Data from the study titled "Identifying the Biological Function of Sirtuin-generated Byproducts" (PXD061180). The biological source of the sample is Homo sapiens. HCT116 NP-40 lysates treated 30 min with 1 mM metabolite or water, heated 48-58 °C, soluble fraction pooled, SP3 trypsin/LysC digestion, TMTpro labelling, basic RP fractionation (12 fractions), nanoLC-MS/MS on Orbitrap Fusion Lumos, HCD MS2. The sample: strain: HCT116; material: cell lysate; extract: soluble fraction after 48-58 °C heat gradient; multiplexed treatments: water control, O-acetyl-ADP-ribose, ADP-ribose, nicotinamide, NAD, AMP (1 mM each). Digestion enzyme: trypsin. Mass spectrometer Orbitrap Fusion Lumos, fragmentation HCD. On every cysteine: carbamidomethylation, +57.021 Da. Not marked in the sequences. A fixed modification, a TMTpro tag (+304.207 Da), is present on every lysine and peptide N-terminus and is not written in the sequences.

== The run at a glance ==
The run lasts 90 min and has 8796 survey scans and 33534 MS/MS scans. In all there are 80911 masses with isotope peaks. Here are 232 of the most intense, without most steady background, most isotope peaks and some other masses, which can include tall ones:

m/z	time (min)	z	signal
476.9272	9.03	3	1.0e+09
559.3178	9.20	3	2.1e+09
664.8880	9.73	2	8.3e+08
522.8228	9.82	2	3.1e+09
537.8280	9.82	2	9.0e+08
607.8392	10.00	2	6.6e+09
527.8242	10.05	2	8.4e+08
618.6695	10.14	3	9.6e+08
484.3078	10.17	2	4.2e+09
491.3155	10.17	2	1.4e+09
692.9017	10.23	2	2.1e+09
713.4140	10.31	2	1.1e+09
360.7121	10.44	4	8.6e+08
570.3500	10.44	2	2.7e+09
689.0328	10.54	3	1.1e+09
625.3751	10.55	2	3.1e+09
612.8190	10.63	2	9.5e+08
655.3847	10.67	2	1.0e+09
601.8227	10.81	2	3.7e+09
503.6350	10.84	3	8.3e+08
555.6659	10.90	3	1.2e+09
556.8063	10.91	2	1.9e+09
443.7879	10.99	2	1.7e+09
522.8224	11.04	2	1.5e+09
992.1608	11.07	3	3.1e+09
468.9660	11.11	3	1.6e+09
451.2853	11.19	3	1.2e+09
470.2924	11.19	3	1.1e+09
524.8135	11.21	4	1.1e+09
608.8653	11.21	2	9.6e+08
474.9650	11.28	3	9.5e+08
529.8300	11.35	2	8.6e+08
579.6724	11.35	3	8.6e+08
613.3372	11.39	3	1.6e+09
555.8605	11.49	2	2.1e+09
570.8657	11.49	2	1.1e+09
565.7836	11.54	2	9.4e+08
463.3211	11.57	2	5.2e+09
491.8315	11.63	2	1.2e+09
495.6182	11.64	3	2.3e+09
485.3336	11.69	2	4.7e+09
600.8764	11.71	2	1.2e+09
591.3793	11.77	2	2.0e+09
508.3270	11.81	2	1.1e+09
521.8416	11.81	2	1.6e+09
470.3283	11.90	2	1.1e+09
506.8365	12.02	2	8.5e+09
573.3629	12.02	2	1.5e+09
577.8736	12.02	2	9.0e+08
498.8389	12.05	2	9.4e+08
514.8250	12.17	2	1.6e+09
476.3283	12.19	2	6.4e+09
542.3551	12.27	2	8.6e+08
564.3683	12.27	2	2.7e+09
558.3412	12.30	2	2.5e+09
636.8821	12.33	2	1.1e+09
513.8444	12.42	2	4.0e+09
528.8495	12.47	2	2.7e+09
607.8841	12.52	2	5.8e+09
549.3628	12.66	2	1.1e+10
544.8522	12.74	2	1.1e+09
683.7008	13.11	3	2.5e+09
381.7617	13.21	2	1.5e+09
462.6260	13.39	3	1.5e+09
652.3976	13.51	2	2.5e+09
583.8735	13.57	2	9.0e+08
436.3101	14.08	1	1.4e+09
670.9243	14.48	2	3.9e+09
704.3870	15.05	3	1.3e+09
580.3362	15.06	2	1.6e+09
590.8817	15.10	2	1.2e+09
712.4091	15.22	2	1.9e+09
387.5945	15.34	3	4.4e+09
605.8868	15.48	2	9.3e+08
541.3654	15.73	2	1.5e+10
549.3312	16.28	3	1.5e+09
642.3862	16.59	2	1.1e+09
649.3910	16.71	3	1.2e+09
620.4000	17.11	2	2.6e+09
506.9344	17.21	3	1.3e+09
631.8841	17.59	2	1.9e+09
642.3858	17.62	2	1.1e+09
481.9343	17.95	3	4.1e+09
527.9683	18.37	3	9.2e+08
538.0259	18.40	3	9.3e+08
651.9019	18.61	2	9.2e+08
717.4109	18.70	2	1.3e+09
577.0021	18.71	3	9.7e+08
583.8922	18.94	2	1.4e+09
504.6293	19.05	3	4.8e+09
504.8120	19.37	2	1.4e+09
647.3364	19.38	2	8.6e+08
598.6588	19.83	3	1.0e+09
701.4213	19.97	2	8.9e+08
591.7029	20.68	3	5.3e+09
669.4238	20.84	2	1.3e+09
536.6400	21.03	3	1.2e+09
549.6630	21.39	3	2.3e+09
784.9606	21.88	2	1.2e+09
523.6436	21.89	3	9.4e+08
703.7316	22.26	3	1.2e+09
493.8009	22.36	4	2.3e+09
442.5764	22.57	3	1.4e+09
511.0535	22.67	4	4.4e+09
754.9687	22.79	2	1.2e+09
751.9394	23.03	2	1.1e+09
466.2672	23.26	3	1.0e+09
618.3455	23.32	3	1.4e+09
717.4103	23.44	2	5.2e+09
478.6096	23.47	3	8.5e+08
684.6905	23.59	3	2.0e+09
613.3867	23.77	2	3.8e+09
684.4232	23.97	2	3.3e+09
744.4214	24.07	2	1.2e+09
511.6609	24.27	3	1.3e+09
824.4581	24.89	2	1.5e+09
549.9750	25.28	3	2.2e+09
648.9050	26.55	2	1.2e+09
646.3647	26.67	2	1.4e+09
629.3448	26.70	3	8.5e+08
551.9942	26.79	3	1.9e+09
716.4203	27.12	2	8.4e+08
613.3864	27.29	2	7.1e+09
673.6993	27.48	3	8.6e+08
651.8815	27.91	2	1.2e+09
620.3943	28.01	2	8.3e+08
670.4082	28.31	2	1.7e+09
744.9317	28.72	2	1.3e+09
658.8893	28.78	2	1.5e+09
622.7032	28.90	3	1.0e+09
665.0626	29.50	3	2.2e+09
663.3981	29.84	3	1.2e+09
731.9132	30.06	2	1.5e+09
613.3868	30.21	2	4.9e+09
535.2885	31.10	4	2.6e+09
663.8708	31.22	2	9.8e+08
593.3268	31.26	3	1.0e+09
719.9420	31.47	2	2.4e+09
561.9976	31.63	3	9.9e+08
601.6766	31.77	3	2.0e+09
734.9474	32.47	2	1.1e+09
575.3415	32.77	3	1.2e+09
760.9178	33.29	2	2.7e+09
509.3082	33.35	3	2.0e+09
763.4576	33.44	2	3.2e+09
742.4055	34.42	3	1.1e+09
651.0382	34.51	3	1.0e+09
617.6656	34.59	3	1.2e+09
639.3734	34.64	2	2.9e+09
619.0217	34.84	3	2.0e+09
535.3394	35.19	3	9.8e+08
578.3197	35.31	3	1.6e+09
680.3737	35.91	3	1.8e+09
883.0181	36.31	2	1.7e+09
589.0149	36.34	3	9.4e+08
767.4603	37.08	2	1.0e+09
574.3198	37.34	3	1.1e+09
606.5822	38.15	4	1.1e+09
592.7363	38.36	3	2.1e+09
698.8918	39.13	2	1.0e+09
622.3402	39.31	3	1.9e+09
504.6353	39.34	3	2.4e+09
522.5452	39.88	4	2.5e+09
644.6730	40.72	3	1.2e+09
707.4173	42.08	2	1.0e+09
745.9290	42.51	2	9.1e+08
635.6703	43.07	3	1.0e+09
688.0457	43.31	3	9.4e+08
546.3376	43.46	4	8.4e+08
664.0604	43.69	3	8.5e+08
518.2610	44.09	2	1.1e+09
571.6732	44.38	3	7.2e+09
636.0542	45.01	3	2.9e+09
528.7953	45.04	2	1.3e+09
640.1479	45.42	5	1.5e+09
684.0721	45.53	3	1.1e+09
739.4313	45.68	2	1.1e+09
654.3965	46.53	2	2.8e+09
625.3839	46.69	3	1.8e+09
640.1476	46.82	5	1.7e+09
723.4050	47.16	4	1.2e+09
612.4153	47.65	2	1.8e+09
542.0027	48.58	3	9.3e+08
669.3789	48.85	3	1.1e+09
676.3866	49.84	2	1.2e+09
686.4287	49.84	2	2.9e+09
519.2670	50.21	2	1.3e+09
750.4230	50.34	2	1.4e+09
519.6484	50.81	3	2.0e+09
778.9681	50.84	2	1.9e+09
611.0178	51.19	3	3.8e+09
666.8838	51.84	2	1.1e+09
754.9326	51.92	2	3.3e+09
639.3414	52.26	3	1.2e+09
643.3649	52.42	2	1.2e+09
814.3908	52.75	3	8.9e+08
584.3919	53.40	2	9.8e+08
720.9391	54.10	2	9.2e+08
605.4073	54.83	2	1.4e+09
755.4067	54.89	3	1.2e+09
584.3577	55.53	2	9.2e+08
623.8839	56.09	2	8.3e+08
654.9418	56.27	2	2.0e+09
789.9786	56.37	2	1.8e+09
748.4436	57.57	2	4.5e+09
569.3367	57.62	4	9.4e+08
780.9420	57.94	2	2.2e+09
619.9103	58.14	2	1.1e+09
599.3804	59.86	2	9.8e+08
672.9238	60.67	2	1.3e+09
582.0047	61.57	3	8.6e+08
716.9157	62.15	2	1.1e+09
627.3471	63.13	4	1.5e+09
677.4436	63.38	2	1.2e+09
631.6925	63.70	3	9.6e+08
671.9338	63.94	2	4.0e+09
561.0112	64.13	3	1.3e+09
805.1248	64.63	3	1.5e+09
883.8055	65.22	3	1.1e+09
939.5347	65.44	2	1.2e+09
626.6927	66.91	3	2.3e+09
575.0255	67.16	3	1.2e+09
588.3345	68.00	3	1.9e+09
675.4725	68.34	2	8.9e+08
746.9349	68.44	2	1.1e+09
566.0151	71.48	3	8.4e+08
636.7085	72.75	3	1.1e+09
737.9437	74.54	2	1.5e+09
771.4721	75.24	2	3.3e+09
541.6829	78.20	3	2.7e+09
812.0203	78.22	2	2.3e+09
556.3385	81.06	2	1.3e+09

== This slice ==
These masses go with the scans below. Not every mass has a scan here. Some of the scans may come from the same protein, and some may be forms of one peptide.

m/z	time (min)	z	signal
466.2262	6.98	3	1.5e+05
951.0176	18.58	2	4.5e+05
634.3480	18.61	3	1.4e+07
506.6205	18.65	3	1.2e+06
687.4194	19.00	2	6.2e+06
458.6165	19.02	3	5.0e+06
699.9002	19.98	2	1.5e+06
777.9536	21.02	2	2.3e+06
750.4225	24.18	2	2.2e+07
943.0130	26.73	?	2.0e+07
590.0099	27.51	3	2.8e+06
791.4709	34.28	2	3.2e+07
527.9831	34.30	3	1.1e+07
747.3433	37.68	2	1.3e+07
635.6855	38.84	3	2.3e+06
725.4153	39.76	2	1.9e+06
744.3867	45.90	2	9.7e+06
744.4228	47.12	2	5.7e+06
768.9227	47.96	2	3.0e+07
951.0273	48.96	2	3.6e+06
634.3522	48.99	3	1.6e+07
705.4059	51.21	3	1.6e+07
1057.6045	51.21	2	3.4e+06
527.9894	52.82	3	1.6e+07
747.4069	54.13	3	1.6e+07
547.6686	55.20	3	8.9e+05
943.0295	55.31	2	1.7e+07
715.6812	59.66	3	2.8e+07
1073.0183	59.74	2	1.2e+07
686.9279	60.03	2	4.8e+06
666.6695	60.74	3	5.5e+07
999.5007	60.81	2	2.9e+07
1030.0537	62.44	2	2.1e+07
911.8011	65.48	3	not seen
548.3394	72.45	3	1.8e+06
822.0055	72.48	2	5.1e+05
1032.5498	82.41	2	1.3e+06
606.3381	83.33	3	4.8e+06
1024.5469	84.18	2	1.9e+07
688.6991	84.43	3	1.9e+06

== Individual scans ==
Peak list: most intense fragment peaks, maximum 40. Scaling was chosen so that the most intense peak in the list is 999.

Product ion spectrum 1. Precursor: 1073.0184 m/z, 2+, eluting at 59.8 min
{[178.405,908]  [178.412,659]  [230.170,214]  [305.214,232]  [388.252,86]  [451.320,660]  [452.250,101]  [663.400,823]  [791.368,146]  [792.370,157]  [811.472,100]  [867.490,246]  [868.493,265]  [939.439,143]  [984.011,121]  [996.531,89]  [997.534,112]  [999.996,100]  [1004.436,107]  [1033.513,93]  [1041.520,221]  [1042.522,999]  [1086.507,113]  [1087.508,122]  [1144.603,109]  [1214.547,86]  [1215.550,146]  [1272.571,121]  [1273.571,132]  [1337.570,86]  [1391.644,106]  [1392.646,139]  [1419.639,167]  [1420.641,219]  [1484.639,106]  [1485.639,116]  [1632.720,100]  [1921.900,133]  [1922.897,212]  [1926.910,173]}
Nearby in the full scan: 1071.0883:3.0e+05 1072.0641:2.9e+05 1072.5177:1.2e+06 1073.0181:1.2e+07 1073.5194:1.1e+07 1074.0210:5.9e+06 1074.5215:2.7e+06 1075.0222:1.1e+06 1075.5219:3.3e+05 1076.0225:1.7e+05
Fragment assignments:
y1 451.320
y3 663.400
y5 867.490
y6 996.531
b1 452.250
b4-CH4SO 791.368
b7-CH4SO 1214.547
whole tag 305.214
y5 isotope 868.493
y6 isotope 997.534
Putative peptide: M(ox)CNEFFEGFPDK
Match confidence: 80%
Runners-up: anything else (prob. 20%)

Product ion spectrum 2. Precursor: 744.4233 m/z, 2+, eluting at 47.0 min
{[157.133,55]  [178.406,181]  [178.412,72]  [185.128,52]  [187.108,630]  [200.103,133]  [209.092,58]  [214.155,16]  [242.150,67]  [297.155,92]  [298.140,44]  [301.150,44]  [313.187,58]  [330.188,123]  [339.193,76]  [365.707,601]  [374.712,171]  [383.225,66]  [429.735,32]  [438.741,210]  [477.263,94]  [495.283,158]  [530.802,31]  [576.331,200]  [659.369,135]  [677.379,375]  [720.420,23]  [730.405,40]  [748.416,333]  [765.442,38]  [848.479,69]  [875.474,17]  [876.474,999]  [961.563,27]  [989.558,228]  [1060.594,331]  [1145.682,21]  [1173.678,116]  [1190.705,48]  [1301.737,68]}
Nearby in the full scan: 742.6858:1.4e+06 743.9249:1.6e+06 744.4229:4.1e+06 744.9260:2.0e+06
Fragment assignments:
y2 187.108
b2 477.263
b3 576.331
b4 677.379
b5 748.416
b6 876.474
b7 989.558
b8 1060.594
b9 1173.678
b10 1301.737
y3-H2O 297.155
y3-NH3 298.140
b4-H2O 659.369
b5-H2O 730.405
a5 720.420
a6 848.479
a7 961.563
a9 1145.682
int(IA-CO) 157.133
int(IA) 185.128
int(AQ) 200.103
int(QI-CO) 214.155
int(QI) 242.150
int(TAQ) 301.150
int(AQI) 313.187
Putative peptide: GDVTAQIALQPA
Match confidence: 99%
Runners-up: none

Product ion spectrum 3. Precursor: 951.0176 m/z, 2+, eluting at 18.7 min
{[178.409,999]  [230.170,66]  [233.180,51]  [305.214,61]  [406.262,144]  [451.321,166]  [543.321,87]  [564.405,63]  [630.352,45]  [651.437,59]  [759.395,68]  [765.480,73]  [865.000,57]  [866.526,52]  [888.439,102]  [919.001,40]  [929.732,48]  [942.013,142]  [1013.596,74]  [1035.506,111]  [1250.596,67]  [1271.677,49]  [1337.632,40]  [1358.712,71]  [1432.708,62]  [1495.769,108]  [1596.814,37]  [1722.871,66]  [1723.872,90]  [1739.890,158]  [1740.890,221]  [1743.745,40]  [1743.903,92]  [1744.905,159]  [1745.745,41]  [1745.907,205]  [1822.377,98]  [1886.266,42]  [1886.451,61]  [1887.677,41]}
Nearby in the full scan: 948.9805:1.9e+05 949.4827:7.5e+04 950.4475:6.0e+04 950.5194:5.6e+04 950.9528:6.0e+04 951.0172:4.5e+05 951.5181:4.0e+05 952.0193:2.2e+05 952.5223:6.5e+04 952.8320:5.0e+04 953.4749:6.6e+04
Fragment assignments:
y1 451.321
y2 564.405
y3 651.437
y4 765.480
y5 866.526
y6 1013.596
y8 1271.677
y9 1358.712
y10 1495.769
b1 406.262
b2 543.321
b3 630.352
b4 759.395
b5 888.439
b6 1035.506
b8 1250.596
b9 1337.632
b10-H2O 1432.708
p-H2O++ 942.013
whole tag 305.214
Putative peptide: THSEEFTNSLK
Match confidence: 99%
Runners-up: none

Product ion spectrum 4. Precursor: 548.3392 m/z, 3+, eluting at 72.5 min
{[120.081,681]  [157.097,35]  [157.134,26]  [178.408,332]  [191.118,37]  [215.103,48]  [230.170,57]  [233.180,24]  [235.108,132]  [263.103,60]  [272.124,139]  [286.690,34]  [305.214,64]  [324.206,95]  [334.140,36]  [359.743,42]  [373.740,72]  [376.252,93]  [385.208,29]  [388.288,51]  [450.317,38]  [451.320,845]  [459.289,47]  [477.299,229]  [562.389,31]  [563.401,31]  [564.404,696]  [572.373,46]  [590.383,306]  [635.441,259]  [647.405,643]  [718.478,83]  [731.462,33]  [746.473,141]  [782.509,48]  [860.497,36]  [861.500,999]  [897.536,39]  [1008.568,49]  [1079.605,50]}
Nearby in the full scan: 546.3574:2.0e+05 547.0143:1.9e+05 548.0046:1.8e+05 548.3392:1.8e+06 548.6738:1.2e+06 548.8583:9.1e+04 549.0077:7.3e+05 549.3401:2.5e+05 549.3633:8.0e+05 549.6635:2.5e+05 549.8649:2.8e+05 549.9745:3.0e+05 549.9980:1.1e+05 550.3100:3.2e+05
Fragment assignments:
y1 451.320
y2 564.404
y3 635.441
y4 782.509
y5 897.536
b1 376.252
b2 477.299
b3 590.383
b4 647.405
b5 746.473
b6 861.500
b7 1008.568
b8 1079.605
b2-H2O 459.289
b3-H2O 572.373
a3 562.389
a5 718.478
int(GV) 157.097
int(VD) 215.103
int(DF-CO) 235.108
int(DF) 263.103
int(GVD) 272.124
int(DFA) 334.140
int(IGVD) 385.208
imm. F 120.081
whole tag 305.214
Putative peptide: ATIGVDFALK
Match confidence: 99%
Runners-up: none

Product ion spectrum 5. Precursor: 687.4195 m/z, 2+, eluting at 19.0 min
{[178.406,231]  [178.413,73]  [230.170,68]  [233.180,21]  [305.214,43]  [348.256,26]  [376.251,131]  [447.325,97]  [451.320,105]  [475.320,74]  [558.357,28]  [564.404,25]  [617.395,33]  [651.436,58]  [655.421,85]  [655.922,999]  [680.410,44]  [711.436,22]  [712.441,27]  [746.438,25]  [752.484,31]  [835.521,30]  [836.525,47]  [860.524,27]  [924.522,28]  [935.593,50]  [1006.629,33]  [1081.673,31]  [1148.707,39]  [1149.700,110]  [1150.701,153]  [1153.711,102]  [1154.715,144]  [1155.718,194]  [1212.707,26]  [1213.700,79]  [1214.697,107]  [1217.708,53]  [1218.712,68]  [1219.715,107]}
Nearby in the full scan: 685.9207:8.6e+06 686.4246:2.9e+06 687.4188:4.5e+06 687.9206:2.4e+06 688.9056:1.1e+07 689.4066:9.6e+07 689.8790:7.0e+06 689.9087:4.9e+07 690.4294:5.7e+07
Fragment assignments:
y1 451.320
y2 564.404
y3 651.436
y4 752.484
b1 376.251
b2 475.320
y5-CH4SO 835.521
b3-CH4SO 558.357
b5-CH4SO 746.438
a1 348.256
a2 447.325
p-CH4SO++ 655.421
whole tag 305.214
Putative peptide: AVM(ox)TSIK
Match confidence: 90%
Runners-up: none

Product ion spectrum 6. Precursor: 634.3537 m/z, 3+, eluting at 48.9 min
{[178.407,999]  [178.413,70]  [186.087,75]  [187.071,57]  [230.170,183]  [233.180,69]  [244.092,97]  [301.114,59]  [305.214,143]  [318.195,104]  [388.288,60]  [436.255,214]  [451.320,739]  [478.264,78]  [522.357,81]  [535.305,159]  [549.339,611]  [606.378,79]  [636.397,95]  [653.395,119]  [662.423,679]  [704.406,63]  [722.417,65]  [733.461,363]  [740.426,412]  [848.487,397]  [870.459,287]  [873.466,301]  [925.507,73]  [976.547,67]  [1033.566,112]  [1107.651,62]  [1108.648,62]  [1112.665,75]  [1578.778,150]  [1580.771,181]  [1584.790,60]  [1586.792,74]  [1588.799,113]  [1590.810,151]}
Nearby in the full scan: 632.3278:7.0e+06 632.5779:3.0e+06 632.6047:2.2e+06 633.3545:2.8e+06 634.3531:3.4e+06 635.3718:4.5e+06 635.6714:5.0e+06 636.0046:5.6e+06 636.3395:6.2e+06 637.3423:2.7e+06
Fragment assignments:
y1 451.320
y2 653.395
y3 740.426
y5 925.507
b1 436.255
b2 549.339
b3 662.423
b4 733.461
b5 848.487
b6 976.547
b7 1033.566
y3-H2O 722.417
int(QG) 186.087
int(AD) 187.071
int(DQ) 244.092
int(DQG) 301.114
whole tag 305.214
Putative peptide: MLLADQGQSW(ox)K
Match confidence: 90%
Runners-up: none

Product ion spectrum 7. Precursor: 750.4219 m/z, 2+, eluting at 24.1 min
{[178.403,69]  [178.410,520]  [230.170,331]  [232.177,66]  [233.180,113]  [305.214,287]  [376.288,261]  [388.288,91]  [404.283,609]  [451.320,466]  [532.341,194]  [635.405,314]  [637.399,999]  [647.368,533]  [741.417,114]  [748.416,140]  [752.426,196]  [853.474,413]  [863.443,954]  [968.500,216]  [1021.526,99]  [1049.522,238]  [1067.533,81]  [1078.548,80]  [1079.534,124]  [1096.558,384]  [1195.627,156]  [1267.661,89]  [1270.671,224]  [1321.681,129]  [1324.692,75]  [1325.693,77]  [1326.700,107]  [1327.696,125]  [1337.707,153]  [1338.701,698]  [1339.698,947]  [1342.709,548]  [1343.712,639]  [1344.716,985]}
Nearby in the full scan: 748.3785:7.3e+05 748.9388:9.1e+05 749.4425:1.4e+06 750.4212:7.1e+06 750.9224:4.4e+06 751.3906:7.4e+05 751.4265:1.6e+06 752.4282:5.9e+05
Fragment assignments:
y1 451.320
y2 637.399
y3 752.426
y4 853.474
y5 968.500
y6 1096.558
b1 404.283
b2 532.341
b3 647.368
b4 748.416
b5 863.443
b6 1049.522
y6-H2O 1078.548
y6-NH3 1079.534
a1 376.288
a6 1021.526
p-H2O++ 741.417
whole tag 305.214
Putative peptide: VQDTDWK
Match confidence: 99%
Runners-up: none

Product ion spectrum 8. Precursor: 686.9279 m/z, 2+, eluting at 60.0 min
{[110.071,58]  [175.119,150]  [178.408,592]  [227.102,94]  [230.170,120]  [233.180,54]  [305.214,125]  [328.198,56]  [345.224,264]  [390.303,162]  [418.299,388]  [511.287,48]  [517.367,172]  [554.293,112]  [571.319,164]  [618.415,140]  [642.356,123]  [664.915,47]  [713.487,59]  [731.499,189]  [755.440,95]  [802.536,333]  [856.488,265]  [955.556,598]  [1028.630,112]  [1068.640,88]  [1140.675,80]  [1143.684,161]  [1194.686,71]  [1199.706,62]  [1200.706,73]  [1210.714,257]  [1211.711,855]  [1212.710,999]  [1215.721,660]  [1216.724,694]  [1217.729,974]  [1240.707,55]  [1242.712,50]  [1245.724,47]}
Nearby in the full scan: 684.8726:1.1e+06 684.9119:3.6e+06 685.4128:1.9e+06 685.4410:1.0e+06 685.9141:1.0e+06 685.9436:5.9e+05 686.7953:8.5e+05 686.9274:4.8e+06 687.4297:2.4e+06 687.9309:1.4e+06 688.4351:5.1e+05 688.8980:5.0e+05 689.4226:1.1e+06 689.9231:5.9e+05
Fragment assignments:
y1 175.119
y3 345.224
y5 571.319
y6 642.356
y7 755.440
y8 856.488
y9 955.556
b1 418.299
b2 517.367
b3 618.415
b4 731.499
b5 802.536
b7 1028.630
y3-NH3 328.198
y5-NH3 554.293
b4-H2O 713.487
a1 390.303
whole tag 305.214
Putative peptide: IVTLAPELGR
Match confidence: 99%
Runners-up: none

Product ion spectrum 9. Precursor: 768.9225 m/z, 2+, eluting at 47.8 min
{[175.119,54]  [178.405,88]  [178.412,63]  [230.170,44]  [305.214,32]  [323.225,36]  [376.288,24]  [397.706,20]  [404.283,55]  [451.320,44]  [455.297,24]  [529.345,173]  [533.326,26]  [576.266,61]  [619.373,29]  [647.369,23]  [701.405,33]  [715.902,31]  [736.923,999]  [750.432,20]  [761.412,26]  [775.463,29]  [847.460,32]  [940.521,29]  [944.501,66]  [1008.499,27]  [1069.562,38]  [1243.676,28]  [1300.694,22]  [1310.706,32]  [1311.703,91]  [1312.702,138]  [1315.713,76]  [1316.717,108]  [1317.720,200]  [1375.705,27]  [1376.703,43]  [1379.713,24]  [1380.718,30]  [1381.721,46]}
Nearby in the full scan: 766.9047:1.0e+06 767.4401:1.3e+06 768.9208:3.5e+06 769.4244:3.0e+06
Fragment assignments:
y1 175.119
y4 529.345
b1 404.283
b2 533.326
b3 647.369
b6 1008.499
y8-CH4SO 940.521
y9-CH4SO 1069.562
b6-CH4SO 944.501
a1 376.288
a3 619.373
p-CH4SO++ 736.923
whole tag 305.214
Putative peptide: VENM(ox)VDQLLR
Match confidence: 90%
Runners-up: none

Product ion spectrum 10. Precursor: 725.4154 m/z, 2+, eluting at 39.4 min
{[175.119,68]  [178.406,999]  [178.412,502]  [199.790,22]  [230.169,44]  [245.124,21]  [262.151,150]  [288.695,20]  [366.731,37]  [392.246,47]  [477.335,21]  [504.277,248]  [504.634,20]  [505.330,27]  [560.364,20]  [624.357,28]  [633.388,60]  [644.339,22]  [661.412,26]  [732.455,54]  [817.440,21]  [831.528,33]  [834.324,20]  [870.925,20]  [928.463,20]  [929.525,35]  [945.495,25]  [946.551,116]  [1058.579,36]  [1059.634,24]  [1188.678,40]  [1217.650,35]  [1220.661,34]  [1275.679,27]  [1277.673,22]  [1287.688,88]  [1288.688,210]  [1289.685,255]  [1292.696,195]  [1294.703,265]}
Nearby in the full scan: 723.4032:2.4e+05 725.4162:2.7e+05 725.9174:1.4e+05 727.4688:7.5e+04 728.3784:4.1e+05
Fragment assignments:
y1 175.119
y2 262.151
y4 504.277
y7 817.440
y8 945.495
y9 1058.579
b1 392.246
b2 505.330
b3 633.388
b4 732.455
b5 831.528
b6 946.551
b7 1059.634
b8 1188.678
y2-NH3 245.124
y8-NH3 928.463
b6-NH3 929.525
a2 477.335
Putative peptide: SLQVVDLESR
Match confidence: 99%
Runners-up: none

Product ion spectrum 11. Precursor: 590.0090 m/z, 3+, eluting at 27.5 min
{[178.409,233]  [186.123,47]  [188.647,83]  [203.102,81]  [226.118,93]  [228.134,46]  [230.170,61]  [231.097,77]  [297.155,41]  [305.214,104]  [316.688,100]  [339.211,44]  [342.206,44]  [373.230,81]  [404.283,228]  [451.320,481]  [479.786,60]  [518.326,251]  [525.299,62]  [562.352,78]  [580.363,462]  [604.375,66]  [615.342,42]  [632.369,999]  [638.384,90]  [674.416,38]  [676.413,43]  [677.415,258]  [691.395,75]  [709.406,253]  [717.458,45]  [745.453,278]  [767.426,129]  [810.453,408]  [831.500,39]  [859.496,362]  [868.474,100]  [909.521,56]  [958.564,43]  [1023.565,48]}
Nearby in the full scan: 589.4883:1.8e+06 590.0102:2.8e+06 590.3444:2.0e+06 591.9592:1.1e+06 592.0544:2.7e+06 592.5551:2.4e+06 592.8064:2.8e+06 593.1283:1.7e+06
Fragment assignments:
y1 451.320
y2 580.363
y3 709.406
y4 810.453
y5 909.521
y6 1023.565
b1 404.283
b2 518.326
b3 632.369
b4 745.453
b5 859.496
b6 958.564
y2-H2O 562.352
y3-H2O 691.395
b3-NH3 615.342
a3 604.375
a4 717.458
a5 831.500
int(TE-CO) 203.102
int(NL) 228.134
int(TE) 231.097
whole tag 305.214
Putative peptide: VNNLNVTEEK
Match confidence: 99%
Runners-up: none

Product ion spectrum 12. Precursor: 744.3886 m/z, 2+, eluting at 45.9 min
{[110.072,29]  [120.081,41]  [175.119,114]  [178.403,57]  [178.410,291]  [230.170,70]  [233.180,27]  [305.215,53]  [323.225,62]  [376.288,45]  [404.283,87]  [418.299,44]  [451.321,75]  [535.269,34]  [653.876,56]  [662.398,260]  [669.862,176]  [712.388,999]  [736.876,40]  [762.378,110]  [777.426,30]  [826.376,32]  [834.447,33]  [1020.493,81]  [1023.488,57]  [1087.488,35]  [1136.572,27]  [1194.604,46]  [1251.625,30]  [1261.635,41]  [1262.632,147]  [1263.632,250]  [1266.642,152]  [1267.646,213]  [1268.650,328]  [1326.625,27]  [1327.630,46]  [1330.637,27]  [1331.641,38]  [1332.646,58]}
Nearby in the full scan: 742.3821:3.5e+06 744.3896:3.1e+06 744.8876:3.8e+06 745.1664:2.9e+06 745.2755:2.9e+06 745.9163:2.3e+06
Fragment assignments:
y1 175.119
y5 662.398
y6 777.426
b1 404.283
b4 826.376
b6 1087.488
y8-CH4SO 1020.493
b4-CH4SO 762.378
b6-CH4SO 1023.488
b7-CH4SO 1136.572
a1 376.288
p-CH4SO++ 712.388
imm. F 120.081
whole tag 305.215
Putative peptide: VCM(ox)DFNIIR
Match confidence: 90%
Runners-up: none

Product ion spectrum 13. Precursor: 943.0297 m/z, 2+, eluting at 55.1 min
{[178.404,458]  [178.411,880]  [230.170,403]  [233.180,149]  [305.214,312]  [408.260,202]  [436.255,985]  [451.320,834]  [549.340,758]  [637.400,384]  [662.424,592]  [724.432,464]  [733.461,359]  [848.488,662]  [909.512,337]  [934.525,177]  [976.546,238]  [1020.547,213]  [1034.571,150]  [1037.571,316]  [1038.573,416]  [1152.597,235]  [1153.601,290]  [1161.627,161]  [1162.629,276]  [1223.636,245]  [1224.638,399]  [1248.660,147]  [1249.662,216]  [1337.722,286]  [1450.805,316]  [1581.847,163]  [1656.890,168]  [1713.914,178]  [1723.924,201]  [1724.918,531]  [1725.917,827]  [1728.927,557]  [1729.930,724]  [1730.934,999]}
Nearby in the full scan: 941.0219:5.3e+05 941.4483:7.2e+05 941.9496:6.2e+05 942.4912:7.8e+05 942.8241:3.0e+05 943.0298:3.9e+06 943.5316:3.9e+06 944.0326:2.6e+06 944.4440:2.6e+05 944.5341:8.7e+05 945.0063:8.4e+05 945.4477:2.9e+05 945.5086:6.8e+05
Against scan 6, the neutral mass is about 15.99 Da lighter. The peaks in common include that scan's b1, b2, b3, b4, b5, b6 and y1. Shifted by that mass: scan 6's y2 to 637.400, y3 to 724.432, y5 to 909.512.
Fragment assignments:
y1 451.320
y2 637.400
y3 724.432
y5 909.512
y6 1037.571
y7 1152.597
y8 1223.636
b1 436.255
b2 549.340
b3 662.424
b4 733.461
b5 848.488
b6 976.546
b8 1161.627
b9 1248.660
y6-NH3 1020.547
a1 408.260
p-NH3++ 934.525
whole tag 305.214
y7 isotope 1153.601
b9 isotope 1249.662
Putative peptide: MLLADQGQSWK
Match confidence: 99%
Runners-up: none

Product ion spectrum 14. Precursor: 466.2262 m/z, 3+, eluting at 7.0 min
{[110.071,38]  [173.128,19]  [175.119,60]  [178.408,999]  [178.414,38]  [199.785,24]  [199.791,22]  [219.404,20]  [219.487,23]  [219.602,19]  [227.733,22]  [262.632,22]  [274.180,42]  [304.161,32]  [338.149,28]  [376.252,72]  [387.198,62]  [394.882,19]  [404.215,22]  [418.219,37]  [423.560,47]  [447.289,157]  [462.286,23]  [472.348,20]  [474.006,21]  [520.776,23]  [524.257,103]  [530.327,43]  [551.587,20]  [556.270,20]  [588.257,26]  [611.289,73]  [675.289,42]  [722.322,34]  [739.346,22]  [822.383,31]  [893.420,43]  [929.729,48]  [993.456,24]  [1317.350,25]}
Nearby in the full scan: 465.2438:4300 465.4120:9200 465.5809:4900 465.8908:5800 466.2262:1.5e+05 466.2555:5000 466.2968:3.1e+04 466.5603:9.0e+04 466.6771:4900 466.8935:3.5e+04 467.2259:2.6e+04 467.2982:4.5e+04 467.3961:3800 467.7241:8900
Fragment assignments:
y1 175.119
y2 304.161
y4 588.257
y5 675.289
y5++ 338.149
b1 376.252
b2 447.289
y3-CH4SO 387.198
y4-CH4SO 524.257
y5-CH4SO 611.289
y6-CH4SO 739.346
b3-CH4SO 530.327
imm. H 110.071
Putative peptide: AAM(ox)QSHM(ox)ER
Match confidence: 99%
Runners-up: none

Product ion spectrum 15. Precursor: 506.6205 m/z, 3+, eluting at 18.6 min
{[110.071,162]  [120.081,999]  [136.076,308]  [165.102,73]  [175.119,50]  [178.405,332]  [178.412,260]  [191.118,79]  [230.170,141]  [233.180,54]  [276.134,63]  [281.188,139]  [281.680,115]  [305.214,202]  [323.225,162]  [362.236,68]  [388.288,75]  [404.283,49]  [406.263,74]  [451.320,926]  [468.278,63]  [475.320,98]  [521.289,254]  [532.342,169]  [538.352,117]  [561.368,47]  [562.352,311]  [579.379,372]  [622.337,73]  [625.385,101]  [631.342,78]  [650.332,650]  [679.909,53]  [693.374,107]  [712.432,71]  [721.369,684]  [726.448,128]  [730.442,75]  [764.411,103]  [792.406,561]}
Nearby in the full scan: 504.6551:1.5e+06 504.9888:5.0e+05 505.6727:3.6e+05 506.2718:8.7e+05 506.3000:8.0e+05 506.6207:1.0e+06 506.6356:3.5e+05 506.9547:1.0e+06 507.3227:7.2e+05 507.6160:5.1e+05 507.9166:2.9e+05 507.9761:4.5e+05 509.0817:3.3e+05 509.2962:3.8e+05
Fragment assignments:
y1 451.320
y2 579.379
y3 726.448
b1 406.263
b2 521.289
b3 650.332
b4 721.369
b5 792.406
y2-H2O 561.368
y2-NH3 562.352
y2-NH3++ 281.680
a3 622.337
a4 693.374
a5 764.411
int(FQ) 276.134
imm. F 120.081
whole tag 305.214
Putative peptide: TDEAAFQK
Match confidence: 99%
Runners-up: none

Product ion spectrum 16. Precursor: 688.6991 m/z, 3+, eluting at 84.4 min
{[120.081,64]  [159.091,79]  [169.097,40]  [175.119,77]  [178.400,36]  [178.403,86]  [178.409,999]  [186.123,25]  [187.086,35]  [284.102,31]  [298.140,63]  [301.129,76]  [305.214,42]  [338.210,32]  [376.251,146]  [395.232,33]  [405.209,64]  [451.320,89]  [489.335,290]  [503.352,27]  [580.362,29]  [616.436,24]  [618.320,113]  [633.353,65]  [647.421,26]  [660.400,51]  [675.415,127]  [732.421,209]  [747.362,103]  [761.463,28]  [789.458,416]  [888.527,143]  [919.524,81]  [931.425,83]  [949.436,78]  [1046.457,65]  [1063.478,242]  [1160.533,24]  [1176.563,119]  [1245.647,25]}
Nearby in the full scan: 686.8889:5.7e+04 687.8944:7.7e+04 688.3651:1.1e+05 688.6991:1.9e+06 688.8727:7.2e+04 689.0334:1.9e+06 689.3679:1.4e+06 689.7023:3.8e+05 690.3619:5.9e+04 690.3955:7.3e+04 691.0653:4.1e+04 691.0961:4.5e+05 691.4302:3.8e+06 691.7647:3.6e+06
Fragment assignments:
y1 175.119
y3 405.209
y5 618.320
y6 747.362
y7 949.436
y8 1063.478
y9 1176.563
b1 376.251
b2 489.335
b3 675.415
b4 789.458
b5 888.527
y7-H2O 931.425
y8-NH3 1046.457
a3 647.421
a4 761.463
int(WN) 301.129
imm. W 159.091
whole tag 305.214
Putative peptide: AIWNVINW(ox)ENVTER
Match confidence: 90%
Runners-up: none

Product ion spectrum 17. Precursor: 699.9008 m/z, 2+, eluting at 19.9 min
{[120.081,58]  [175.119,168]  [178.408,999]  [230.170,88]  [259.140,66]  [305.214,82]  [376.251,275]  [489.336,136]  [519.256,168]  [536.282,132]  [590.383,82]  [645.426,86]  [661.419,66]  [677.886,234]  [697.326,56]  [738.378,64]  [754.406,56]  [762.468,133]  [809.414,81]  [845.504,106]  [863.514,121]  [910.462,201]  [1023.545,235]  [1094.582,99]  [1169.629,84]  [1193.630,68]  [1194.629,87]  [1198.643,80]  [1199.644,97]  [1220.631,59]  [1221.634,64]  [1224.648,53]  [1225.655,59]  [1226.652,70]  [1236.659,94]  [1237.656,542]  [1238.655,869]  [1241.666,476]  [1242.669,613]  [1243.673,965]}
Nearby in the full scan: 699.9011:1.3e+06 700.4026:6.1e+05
Fragment assignments:
y1 175.119
y4 536.282
y6 738.378
y7 809.414
y8 910.462
y9 1023.545
b1 376.251
b2 489.336
b3 590.383
b4 661.419
b5 762.468
b6 863.514
y2-NH3 259.140
y4-NH3 519.256
b6-H2O 845.504
whole tag 305.214
Putative peptide: ALTATTPYTR
Match confidence: 99%
Runners-up: none

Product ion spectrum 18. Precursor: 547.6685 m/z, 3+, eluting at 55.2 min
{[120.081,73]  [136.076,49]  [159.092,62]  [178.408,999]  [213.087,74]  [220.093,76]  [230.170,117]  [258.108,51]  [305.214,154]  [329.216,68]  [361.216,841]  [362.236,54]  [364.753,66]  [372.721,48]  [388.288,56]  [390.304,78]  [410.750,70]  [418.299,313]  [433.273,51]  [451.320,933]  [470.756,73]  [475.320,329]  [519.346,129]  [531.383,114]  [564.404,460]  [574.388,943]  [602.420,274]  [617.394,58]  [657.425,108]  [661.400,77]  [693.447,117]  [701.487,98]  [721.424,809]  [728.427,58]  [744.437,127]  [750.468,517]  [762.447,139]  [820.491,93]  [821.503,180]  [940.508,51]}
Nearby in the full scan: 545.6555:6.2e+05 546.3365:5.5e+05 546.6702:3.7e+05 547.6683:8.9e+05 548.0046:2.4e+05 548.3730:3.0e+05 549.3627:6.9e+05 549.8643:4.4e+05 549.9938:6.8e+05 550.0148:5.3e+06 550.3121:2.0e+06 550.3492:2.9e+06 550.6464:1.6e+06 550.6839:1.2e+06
Fragment assignments:
y1 451.320
y2 564.404
y3 693.447
y4 750.468
y5 821.503
b1 362.236
b2 475.320
b3 574.388
b4 721.424
b5 820.491
b4-CH4SO 657.425
int(AGE) 258.108
whole tag 305.214
Putative peptide: GLVM(ox)VAGELK
Match confidence: 99%
Runners-up: none

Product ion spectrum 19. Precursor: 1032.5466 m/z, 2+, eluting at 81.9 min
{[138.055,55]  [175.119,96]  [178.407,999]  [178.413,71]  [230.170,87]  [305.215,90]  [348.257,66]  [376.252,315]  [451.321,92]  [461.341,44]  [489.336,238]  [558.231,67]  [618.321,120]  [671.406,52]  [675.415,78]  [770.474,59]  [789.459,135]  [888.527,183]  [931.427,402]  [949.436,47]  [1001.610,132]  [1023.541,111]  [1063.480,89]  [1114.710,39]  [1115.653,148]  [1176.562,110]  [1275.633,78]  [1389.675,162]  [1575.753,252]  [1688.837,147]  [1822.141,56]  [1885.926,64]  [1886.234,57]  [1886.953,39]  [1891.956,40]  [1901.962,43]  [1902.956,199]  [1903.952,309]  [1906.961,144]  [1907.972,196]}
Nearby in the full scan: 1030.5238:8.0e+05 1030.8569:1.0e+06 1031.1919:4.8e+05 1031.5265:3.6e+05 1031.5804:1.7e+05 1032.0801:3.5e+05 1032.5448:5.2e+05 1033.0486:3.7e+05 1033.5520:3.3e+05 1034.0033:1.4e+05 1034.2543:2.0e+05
Same neutral mass as scan 16, in a different charge state, but 3 min earlier. Shared peaks include that scan's b3, b4, b5, y1, y5, y7, y8 and y9.
Fragment assignments:
y1 175.119
y5 618.321
y7 949.436
y8 1063.480
y9 1176.562
y10 1275.633
y11 1389.675
y12 1575.753
y13 1688.837
b1 376.252
b2 489.336
b3 675.415
b4 789.459
b5 888.527
b6 1001.610
b7 1115.653
y7-H2O 931.427
a1 348.257
a2 461.341
p-H2O++ 1023.541
whole tag 305.215
Putative peptide: AIWNVINW(ox)ENVTER
Match confidence: 75%
Runners-up: anything else (prob. 25%)

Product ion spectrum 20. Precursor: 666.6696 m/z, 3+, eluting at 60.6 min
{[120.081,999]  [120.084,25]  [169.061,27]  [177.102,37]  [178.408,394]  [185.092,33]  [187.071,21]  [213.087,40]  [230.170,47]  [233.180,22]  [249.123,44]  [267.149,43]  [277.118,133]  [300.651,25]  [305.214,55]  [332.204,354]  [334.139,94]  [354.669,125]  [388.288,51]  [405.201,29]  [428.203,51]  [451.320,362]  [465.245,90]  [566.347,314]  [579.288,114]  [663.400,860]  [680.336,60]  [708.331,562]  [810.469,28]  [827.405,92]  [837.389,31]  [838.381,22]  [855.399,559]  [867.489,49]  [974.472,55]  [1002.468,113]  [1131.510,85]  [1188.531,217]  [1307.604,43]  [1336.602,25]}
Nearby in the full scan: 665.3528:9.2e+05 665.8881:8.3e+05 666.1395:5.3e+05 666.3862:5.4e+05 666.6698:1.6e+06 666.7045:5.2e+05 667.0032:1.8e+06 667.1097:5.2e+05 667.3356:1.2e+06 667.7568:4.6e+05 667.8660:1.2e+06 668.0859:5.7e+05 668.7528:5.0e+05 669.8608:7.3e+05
Fragment assignments:
y1 451.320
y2 566.347
y3 663.400
y3++ 332.204
y4 810.469
y5 867.489
b1 465.245
b2 579.288
b3 708.331
b4 855.399
b5 1002.468
b6 1131.510
b7 1188.531
b4-H2O 837.389
b4-NH3 838.381
a3 680.336
a4 827.405
a5 974.472
int(EG-H2O) 169.061
int(PD-CO) 185.092
int(EG) 187.071
int(PD) 213.087
int(EF-CO) 249.123
int(EF) 277.118
int(FEG) 334.139
imm. F 120.081
whole tag 305.214
Putative peptide: CNEFFEGFPDK
Match confidence: 99%
Runners-up: none

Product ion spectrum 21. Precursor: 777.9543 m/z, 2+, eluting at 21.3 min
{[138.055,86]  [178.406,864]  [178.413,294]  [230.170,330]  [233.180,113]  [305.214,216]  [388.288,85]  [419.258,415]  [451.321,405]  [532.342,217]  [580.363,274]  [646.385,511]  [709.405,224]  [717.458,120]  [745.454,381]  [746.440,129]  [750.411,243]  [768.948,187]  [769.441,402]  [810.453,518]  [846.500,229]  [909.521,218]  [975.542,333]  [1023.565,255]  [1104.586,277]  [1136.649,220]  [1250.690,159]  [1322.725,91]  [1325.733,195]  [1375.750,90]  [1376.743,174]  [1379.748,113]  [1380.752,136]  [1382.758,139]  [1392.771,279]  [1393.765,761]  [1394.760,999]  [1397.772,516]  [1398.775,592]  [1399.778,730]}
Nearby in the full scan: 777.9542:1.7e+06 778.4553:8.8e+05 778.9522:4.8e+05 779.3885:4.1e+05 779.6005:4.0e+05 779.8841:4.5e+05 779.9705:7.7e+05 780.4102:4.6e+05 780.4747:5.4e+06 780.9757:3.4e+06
Relative to scan 11, the neutral mass is about 213.11 Da lighter. The peaks in common include that scan's y1, y2, y3, y4, y5 and y6. Moved by the same mass: scan 11's b3 to 419.258 (b1 here), b4 to 532.342 (b2 here), b5 to 646.385 (b3 here), b6 to 745.454 (b4 here).
Fragment assignments:
y1 451.321
y2 580.363
y3 709.405
y4 810.453
y5 909.521
y6 1023.565
y7 1136.649
b1 419.258
b2 532.342
b3 646.385
b4 745.454
b5 846.500
b6 975.542
b7 1104.586
a4 717.458
p-H2O++ 768.948
p-NH3++ 769.441
whole tag 305.214
Putative peptide: NLNVTEEK
Match confidence: 99%
Runners-up: none

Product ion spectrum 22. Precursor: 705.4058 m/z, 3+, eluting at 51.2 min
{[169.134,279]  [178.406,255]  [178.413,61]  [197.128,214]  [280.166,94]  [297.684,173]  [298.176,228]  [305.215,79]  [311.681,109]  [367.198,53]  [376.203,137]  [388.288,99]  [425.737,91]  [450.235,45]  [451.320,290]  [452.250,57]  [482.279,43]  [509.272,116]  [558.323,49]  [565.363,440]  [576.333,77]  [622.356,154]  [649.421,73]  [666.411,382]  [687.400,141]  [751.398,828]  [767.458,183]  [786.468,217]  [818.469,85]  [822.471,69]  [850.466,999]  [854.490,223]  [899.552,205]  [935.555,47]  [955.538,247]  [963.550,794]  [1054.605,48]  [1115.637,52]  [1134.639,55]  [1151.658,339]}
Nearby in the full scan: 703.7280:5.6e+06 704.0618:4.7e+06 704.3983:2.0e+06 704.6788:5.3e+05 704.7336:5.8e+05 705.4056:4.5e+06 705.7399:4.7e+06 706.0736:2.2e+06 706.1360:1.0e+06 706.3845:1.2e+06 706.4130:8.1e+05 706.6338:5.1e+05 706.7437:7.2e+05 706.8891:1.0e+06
Fragment assignments:
y1 451.320
y2 565.363
y3 666.411
y4 767.458
y5 854.490
y6 955.538
y7 1054.605
y8 1151.658
y8++ 576.333
b1 452.250
b2 509.272
b3 622.356
b4 751.398
b5 850.466
b6 963.550
y8-NH3 1134.639
b4-CH4SO 687.400
b5-CH4SO 786.468
b6-CH4SO 899.552
a5 822.471
a6 935.555
int(PV-CO) 169.134
int(PV) 197.128
int(PVT-H2O) 280.166
int(PVT) 298.176
whole tag 305.215
Putative peptide: M(ox)GLEVIPVTSTTNK
Match confidence: 99%
Runners-up: none

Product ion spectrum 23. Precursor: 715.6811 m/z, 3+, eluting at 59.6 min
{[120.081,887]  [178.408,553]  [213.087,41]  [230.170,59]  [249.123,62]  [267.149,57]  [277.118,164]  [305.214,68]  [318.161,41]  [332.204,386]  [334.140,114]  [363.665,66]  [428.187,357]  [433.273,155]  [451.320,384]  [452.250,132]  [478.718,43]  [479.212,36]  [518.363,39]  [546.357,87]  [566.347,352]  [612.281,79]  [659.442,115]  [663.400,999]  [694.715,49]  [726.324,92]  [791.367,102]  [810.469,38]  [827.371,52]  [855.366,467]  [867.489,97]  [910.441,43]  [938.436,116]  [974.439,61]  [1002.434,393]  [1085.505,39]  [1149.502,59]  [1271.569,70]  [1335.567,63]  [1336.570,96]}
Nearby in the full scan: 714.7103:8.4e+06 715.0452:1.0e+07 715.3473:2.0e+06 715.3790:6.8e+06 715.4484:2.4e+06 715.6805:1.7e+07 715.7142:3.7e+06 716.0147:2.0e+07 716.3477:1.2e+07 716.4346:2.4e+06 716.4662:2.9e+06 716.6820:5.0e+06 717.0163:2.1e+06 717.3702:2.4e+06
Against scan 20, this peptide measures about 147.03 Da heavier. Shared peaks include that scan's y1, y2, y3, y3++, y4 and y5. Shifted by that mass: that scan's b1 to 612.281 (b2 here), b2 to 726.324 (b3 here), b3 to 855.366 (b4 here), b4 to 1002.434 (b5 here), b5 to 1149.502 (b6 here).
Fragment assignments:
y1 451.320
y2 566.347
y3 663.400
y3++ 332.204
y4 810.469
y5 867.489
b1 452.250
b2 612.281
b3 726.324
b4 855.366
b5 1002.434
b6 1149.502
b8 1335.567
b4-CH4SO 791.367
b5-CH4SO 938.436
b6-CH4SO 1085.505
b8-CH4SO 1271.569
a4 827.371
a5 974.439
int(PD) 213.087
int(EF-CO) 249.123
int(EF) 277.118
int(FEG) 334.140
imm. F 120.081
whole tag 305.214
b8 isotope 1336.570
Putative peptide: M(ox)CNEFFEGFPDK
Match confidence: 99%
Runners-up: none

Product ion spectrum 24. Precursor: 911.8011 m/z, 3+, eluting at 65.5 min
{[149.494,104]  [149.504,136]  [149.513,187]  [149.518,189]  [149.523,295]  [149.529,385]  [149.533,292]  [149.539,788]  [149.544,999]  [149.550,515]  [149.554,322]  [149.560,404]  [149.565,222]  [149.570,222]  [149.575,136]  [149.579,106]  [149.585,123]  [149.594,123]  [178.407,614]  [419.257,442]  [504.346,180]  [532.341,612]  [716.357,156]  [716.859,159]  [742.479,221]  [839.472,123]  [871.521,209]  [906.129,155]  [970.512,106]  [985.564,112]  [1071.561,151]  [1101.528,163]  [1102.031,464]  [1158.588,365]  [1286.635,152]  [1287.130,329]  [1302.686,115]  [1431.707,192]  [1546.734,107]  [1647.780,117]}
Fragment assignments: no ion series assigned
Putative peptide: unidentified

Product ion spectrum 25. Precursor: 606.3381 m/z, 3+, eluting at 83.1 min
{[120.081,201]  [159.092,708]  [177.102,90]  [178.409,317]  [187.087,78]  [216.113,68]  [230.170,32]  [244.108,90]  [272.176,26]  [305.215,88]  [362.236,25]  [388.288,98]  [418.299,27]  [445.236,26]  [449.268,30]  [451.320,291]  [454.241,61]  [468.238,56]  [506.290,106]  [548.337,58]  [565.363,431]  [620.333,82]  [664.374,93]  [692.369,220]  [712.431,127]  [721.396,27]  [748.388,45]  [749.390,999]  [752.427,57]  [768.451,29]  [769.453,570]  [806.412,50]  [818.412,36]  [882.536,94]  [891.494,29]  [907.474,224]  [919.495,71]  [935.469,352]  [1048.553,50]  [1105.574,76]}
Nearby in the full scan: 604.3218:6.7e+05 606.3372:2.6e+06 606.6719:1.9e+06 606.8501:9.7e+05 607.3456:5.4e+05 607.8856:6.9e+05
Fragment assignments:
y1 451.320
y2 565.363
y3 712.431
y4 769.453
y5 882.536
b1 362.236
b2 449.268
b3 506.290
b4 692.369
b5 749.390
b6 935.469
b7 1048.553
b8 1105.574
y2-NH3 548.337
y4-NH3 752.427
a4 664.374
a5 721.396
a6 907.474
int(GW-CO) 216.113
int(GW) 244.108
imm. F 120.081
imm. W 159.092
whole tag 305.215
Putative peptide: GSGWGWLGFNK
Match confidence: 99%
Runners-up: none

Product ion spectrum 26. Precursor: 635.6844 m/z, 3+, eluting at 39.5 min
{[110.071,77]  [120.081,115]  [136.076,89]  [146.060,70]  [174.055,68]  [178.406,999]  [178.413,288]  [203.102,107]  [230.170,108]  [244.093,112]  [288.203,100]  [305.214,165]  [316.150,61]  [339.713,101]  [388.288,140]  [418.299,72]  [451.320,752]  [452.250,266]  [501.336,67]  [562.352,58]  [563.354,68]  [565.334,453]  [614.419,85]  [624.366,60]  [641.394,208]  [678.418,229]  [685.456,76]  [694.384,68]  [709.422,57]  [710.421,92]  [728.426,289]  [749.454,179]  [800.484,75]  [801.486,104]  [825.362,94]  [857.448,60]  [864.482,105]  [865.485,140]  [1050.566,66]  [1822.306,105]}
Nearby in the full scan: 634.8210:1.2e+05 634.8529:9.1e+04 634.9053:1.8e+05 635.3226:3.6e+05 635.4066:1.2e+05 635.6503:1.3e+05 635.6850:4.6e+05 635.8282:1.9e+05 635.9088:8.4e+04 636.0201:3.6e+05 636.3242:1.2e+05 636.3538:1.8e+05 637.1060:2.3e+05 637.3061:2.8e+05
Fragment assignments:
y1 451.320
y2 641.394
y3 728.426
b1 452.250
b2 565.334
b3 678.418
b4 749.454
b5 864.482
y2-NH3 624.366
y3-H2O 710.421
b2-CH4SO 501.336
b3-CH4SO 614.419
b4-CH4SO 685.456
b5-CH4SO 800.484
int(DQ) 244.093
whole tag 305.214
Putative peptide: M(ox)LLADQGQSW(kyn)K
Match confidence: 90%
Runners-up: none

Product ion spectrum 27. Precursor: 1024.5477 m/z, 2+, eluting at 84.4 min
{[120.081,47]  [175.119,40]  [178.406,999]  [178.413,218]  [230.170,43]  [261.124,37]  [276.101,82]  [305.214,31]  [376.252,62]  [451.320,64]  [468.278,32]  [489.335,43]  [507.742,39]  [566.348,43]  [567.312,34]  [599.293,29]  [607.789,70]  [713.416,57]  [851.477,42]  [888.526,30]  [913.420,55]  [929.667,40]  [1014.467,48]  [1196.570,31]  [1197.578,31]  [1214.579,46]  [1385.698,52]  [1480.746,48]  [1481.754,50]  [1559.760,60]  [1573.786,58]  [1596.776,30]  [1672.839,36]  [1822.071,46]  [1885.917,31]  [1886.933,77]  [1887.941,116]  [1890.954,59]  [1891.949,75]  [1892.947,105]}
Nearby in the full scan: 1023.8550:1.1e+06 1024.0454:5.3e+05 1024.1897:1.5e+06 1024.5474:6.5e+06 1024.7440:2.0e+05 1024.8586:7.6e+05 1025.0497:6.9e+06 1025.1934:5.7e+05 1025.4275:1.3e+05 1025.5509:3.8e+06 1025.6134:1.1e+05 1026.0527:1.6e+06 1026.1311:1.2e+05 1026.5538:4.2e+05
Against scan 16, this peptide measures about 15.99 Da lighter. The peaks in common include scan 16's b1, b2, b5 and y1.
Fragment assignments:
y1 175.119
y12 1559.760
y13 1672.839
b1 376.252
b2 489.335
b5 888.526
whole tag 305.214
Putative peptide: AIWNVINWENVTER
Match confidence: 90%
Runners-up: none

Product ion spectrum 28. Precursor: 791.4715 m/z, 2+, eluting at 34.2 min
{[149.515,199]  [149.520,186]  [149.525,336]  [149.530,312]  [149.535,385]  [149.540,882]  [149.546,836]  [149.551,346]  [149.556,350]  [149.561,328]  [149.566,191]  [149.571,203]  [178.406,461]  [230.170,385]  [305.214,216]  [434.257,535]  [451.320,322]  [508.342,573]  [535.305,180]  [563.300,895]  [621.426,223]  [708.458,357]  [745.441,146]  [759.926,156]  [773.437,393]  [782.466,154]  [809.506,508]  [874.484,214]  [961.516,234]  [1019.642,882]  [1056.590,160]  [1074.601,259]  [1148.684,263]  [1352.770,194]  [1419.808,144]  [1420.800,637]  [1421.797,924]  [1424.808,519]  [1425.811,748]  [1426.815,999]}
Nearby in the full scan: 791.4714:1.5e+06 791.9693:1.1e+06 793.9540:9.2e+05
Fragment assignments:
y1 451.320
y2 508.342
y3 621.426
y4 708.458
y5 809.506
y7 1019.642
y8 1148.684
b1 434.257
b2 563.300
b4 773.437
b5 874.484
b6 961.516
b7 1074.601
b7-H2O 1056.590
a2 535.305
a4 745.441
p-H2O++ 782.466
whole tag 305.214
Putative peptide: EEPITSLGK
Match confidence: 99%
Runners-up: none

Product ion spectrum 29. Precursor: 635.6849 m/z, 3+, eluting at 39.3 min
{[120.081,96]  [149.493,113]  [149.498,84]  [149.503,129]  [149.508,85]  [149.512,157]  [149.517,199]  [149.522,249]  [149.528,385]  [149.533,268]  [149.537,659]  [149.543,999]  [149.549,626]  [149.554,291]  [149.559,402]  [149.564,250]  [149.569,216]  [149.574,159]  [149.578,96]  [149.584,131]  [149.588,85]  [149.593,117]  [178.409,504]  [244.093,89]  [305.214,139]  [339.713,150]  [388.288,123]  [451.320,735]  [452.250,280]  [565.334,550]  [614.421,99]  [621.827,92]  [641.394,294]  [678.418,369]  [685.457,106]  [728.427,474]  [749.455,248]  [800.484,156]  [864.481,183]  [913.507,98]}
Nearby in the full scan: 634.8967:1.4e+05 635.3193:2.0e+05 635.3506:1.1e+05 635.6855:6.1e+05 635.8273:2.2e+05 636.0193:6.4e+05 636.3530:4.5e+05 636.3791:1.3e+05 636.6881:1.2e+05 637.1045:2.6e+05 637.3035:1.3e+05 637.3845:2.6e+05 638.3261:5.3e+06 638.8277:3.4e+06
Same precursor as scan 26 and at about the same time. Shared peaks include that scan's b1, b2, b3, b4, b5, y1, y2 and y3.
Fragment assignments:
y1 451.320
y2 641.394
y3 728.427
y5 913.507
b1 452.250
b2 565.334
b3 678.418
b4 749.455
b5 864.481
b3-CH4SO 614.421
b4-CH4SO 685.457
b5-CH4SO 800.484
whole tag 305.214
Putative peptide: M(ox)LLADQGQSW(kyn)K
Match confidence: 90%
Runners-up: none

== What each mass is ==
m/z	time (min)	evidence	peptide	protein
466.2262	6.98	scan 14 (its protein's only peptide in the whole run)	AAM(ox)QSHM(ox)ER	ADAT3 (rests on one peptide)
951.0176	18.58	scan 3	THSEEFTNSLK	SH2D4A
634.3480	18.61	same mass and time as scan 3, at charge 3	THSEEFTNSLK	SH2D4A
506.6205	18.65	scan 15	TDEAAFQK	S100A4
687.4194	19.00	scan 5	AVM(ox)TSIK	IARS1
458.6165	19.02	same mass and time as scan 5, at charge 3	AVM(ox)TSIK	IARS1
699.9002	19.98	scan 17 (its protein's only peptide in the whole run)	ALTATTPYTR	BDH1 (rests on one peptide)
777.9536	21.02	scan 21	NLNVTEEK	SOD2
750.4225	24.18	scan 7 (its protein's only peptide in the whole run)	VQDTDWK	FBXO7 (rests on one peptide)
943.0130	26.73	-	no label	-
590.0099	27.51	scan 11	VNNLNVTEEK	SOD2
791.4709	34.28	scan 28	EEPITSLGK	SH2D4A
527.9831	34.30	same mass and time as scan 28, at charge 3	EEPITSLGK	SH2D4A
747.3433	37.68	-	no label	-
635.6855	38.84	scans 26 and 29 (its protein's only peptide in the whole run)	M(ox)LLADQGQSW(kyn)K	GSTP1 (rests on one peptide)
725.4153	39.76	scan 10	SLQVVDLESR	WDR73
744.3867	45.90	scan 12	VCM(ox)DFNIIR	IARS1
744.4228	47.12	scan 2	GDVTAQIALQPA	SOD2
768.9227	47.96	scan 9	VENM(ox)VDQLLR	IARS1
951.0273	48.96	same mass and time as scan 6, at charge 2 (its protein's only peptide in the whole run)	MLLADQGQSW(ox)K	GSTP1 (rests on one peptide)
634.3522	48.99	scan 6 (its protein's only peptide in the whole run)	MLLADQGQSW(ox)K	GSTP1 (rests on one peptide)
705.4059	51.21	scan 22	M(ox)GLEVIPVTSTTNK	FIP1L1
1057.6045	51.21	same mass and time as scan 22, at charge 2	M(ox)GLEVIPVTSTTNK	FIP1L1
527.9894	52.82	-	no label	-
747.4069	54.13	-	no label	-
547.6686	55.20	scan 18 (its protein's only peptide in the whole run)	GLVM(ox)VAGELK	LIMK1 (rests on one peptide)
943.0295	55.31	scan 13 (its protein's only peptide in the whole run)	MLLADQGQSWK	GSTP1 (rests on one peptide)
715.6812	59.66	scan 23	M(ox)CNEFFEGFPDK	S100A4
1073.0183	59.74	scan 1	M(ox)CNEFFEGFPDK (uncertain)	S100A4, if the peptide is right
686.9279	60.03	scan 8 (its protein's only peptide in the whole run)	IVTLAPELGR	AMDHD2 (rests on one peptide)
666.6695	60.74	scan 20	CNEFFEGFPDK	S100A4
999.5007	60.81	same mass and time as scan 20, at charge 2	CNEFFEGFPDK	S100A4
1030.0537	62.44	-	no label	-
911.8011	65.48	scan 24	no label	-
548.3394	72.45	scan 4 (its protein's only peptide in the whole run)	ATIGVDFALK	RAB32 (or a close relative) (rests on one peptide)
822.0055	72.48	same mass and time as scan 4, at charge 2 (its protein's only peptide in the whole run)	ATIGVDFALK	RAB32 (or a close relative) (rests on one peptide)
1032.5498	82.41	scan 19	AIWNVINW(ox)ENVTER (uncertain)	SOD2, if the peptide is right
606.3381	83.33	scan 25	GSGWGWLGFNK	SOD2
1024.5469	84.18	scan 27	AIWNVINWENVTER	SOD2
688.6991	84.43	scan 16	AIWNVINW(ox)ENVTER	SOD2

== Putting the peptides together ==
- Scans 2, 11, 16, 21, 25 and 27: 5 peptides of Superoxide dismutase [Mn], mitochondrial (SOD2, P04179). These scans cover residues 59-68, 76-87, 144-154 and 203-216 of its 222 residues. Scan 19 may belong here too.
- Scans 3 and 28: 2 peptides of SH2 domain-containing protein 4A (SH2D4A, Q9H788). These scans cover residues 116-126 and 425-433 of its 454 residues.
- Scans 5, 9 and 12: 3 peptides of Isoleucine--tRNA ligase, cytoplasmic (IARS1, P41252). These scans cover residues 335-343, 419-428 and 911-917 of its 1262 residues.
- Scans 15, 20 and 23: 3 peptides of Protein S100-A4 (S100A4, P26447). These scans cover residues 50-57 and 85-96 of its 101 residues. Scan 1 may belong here too.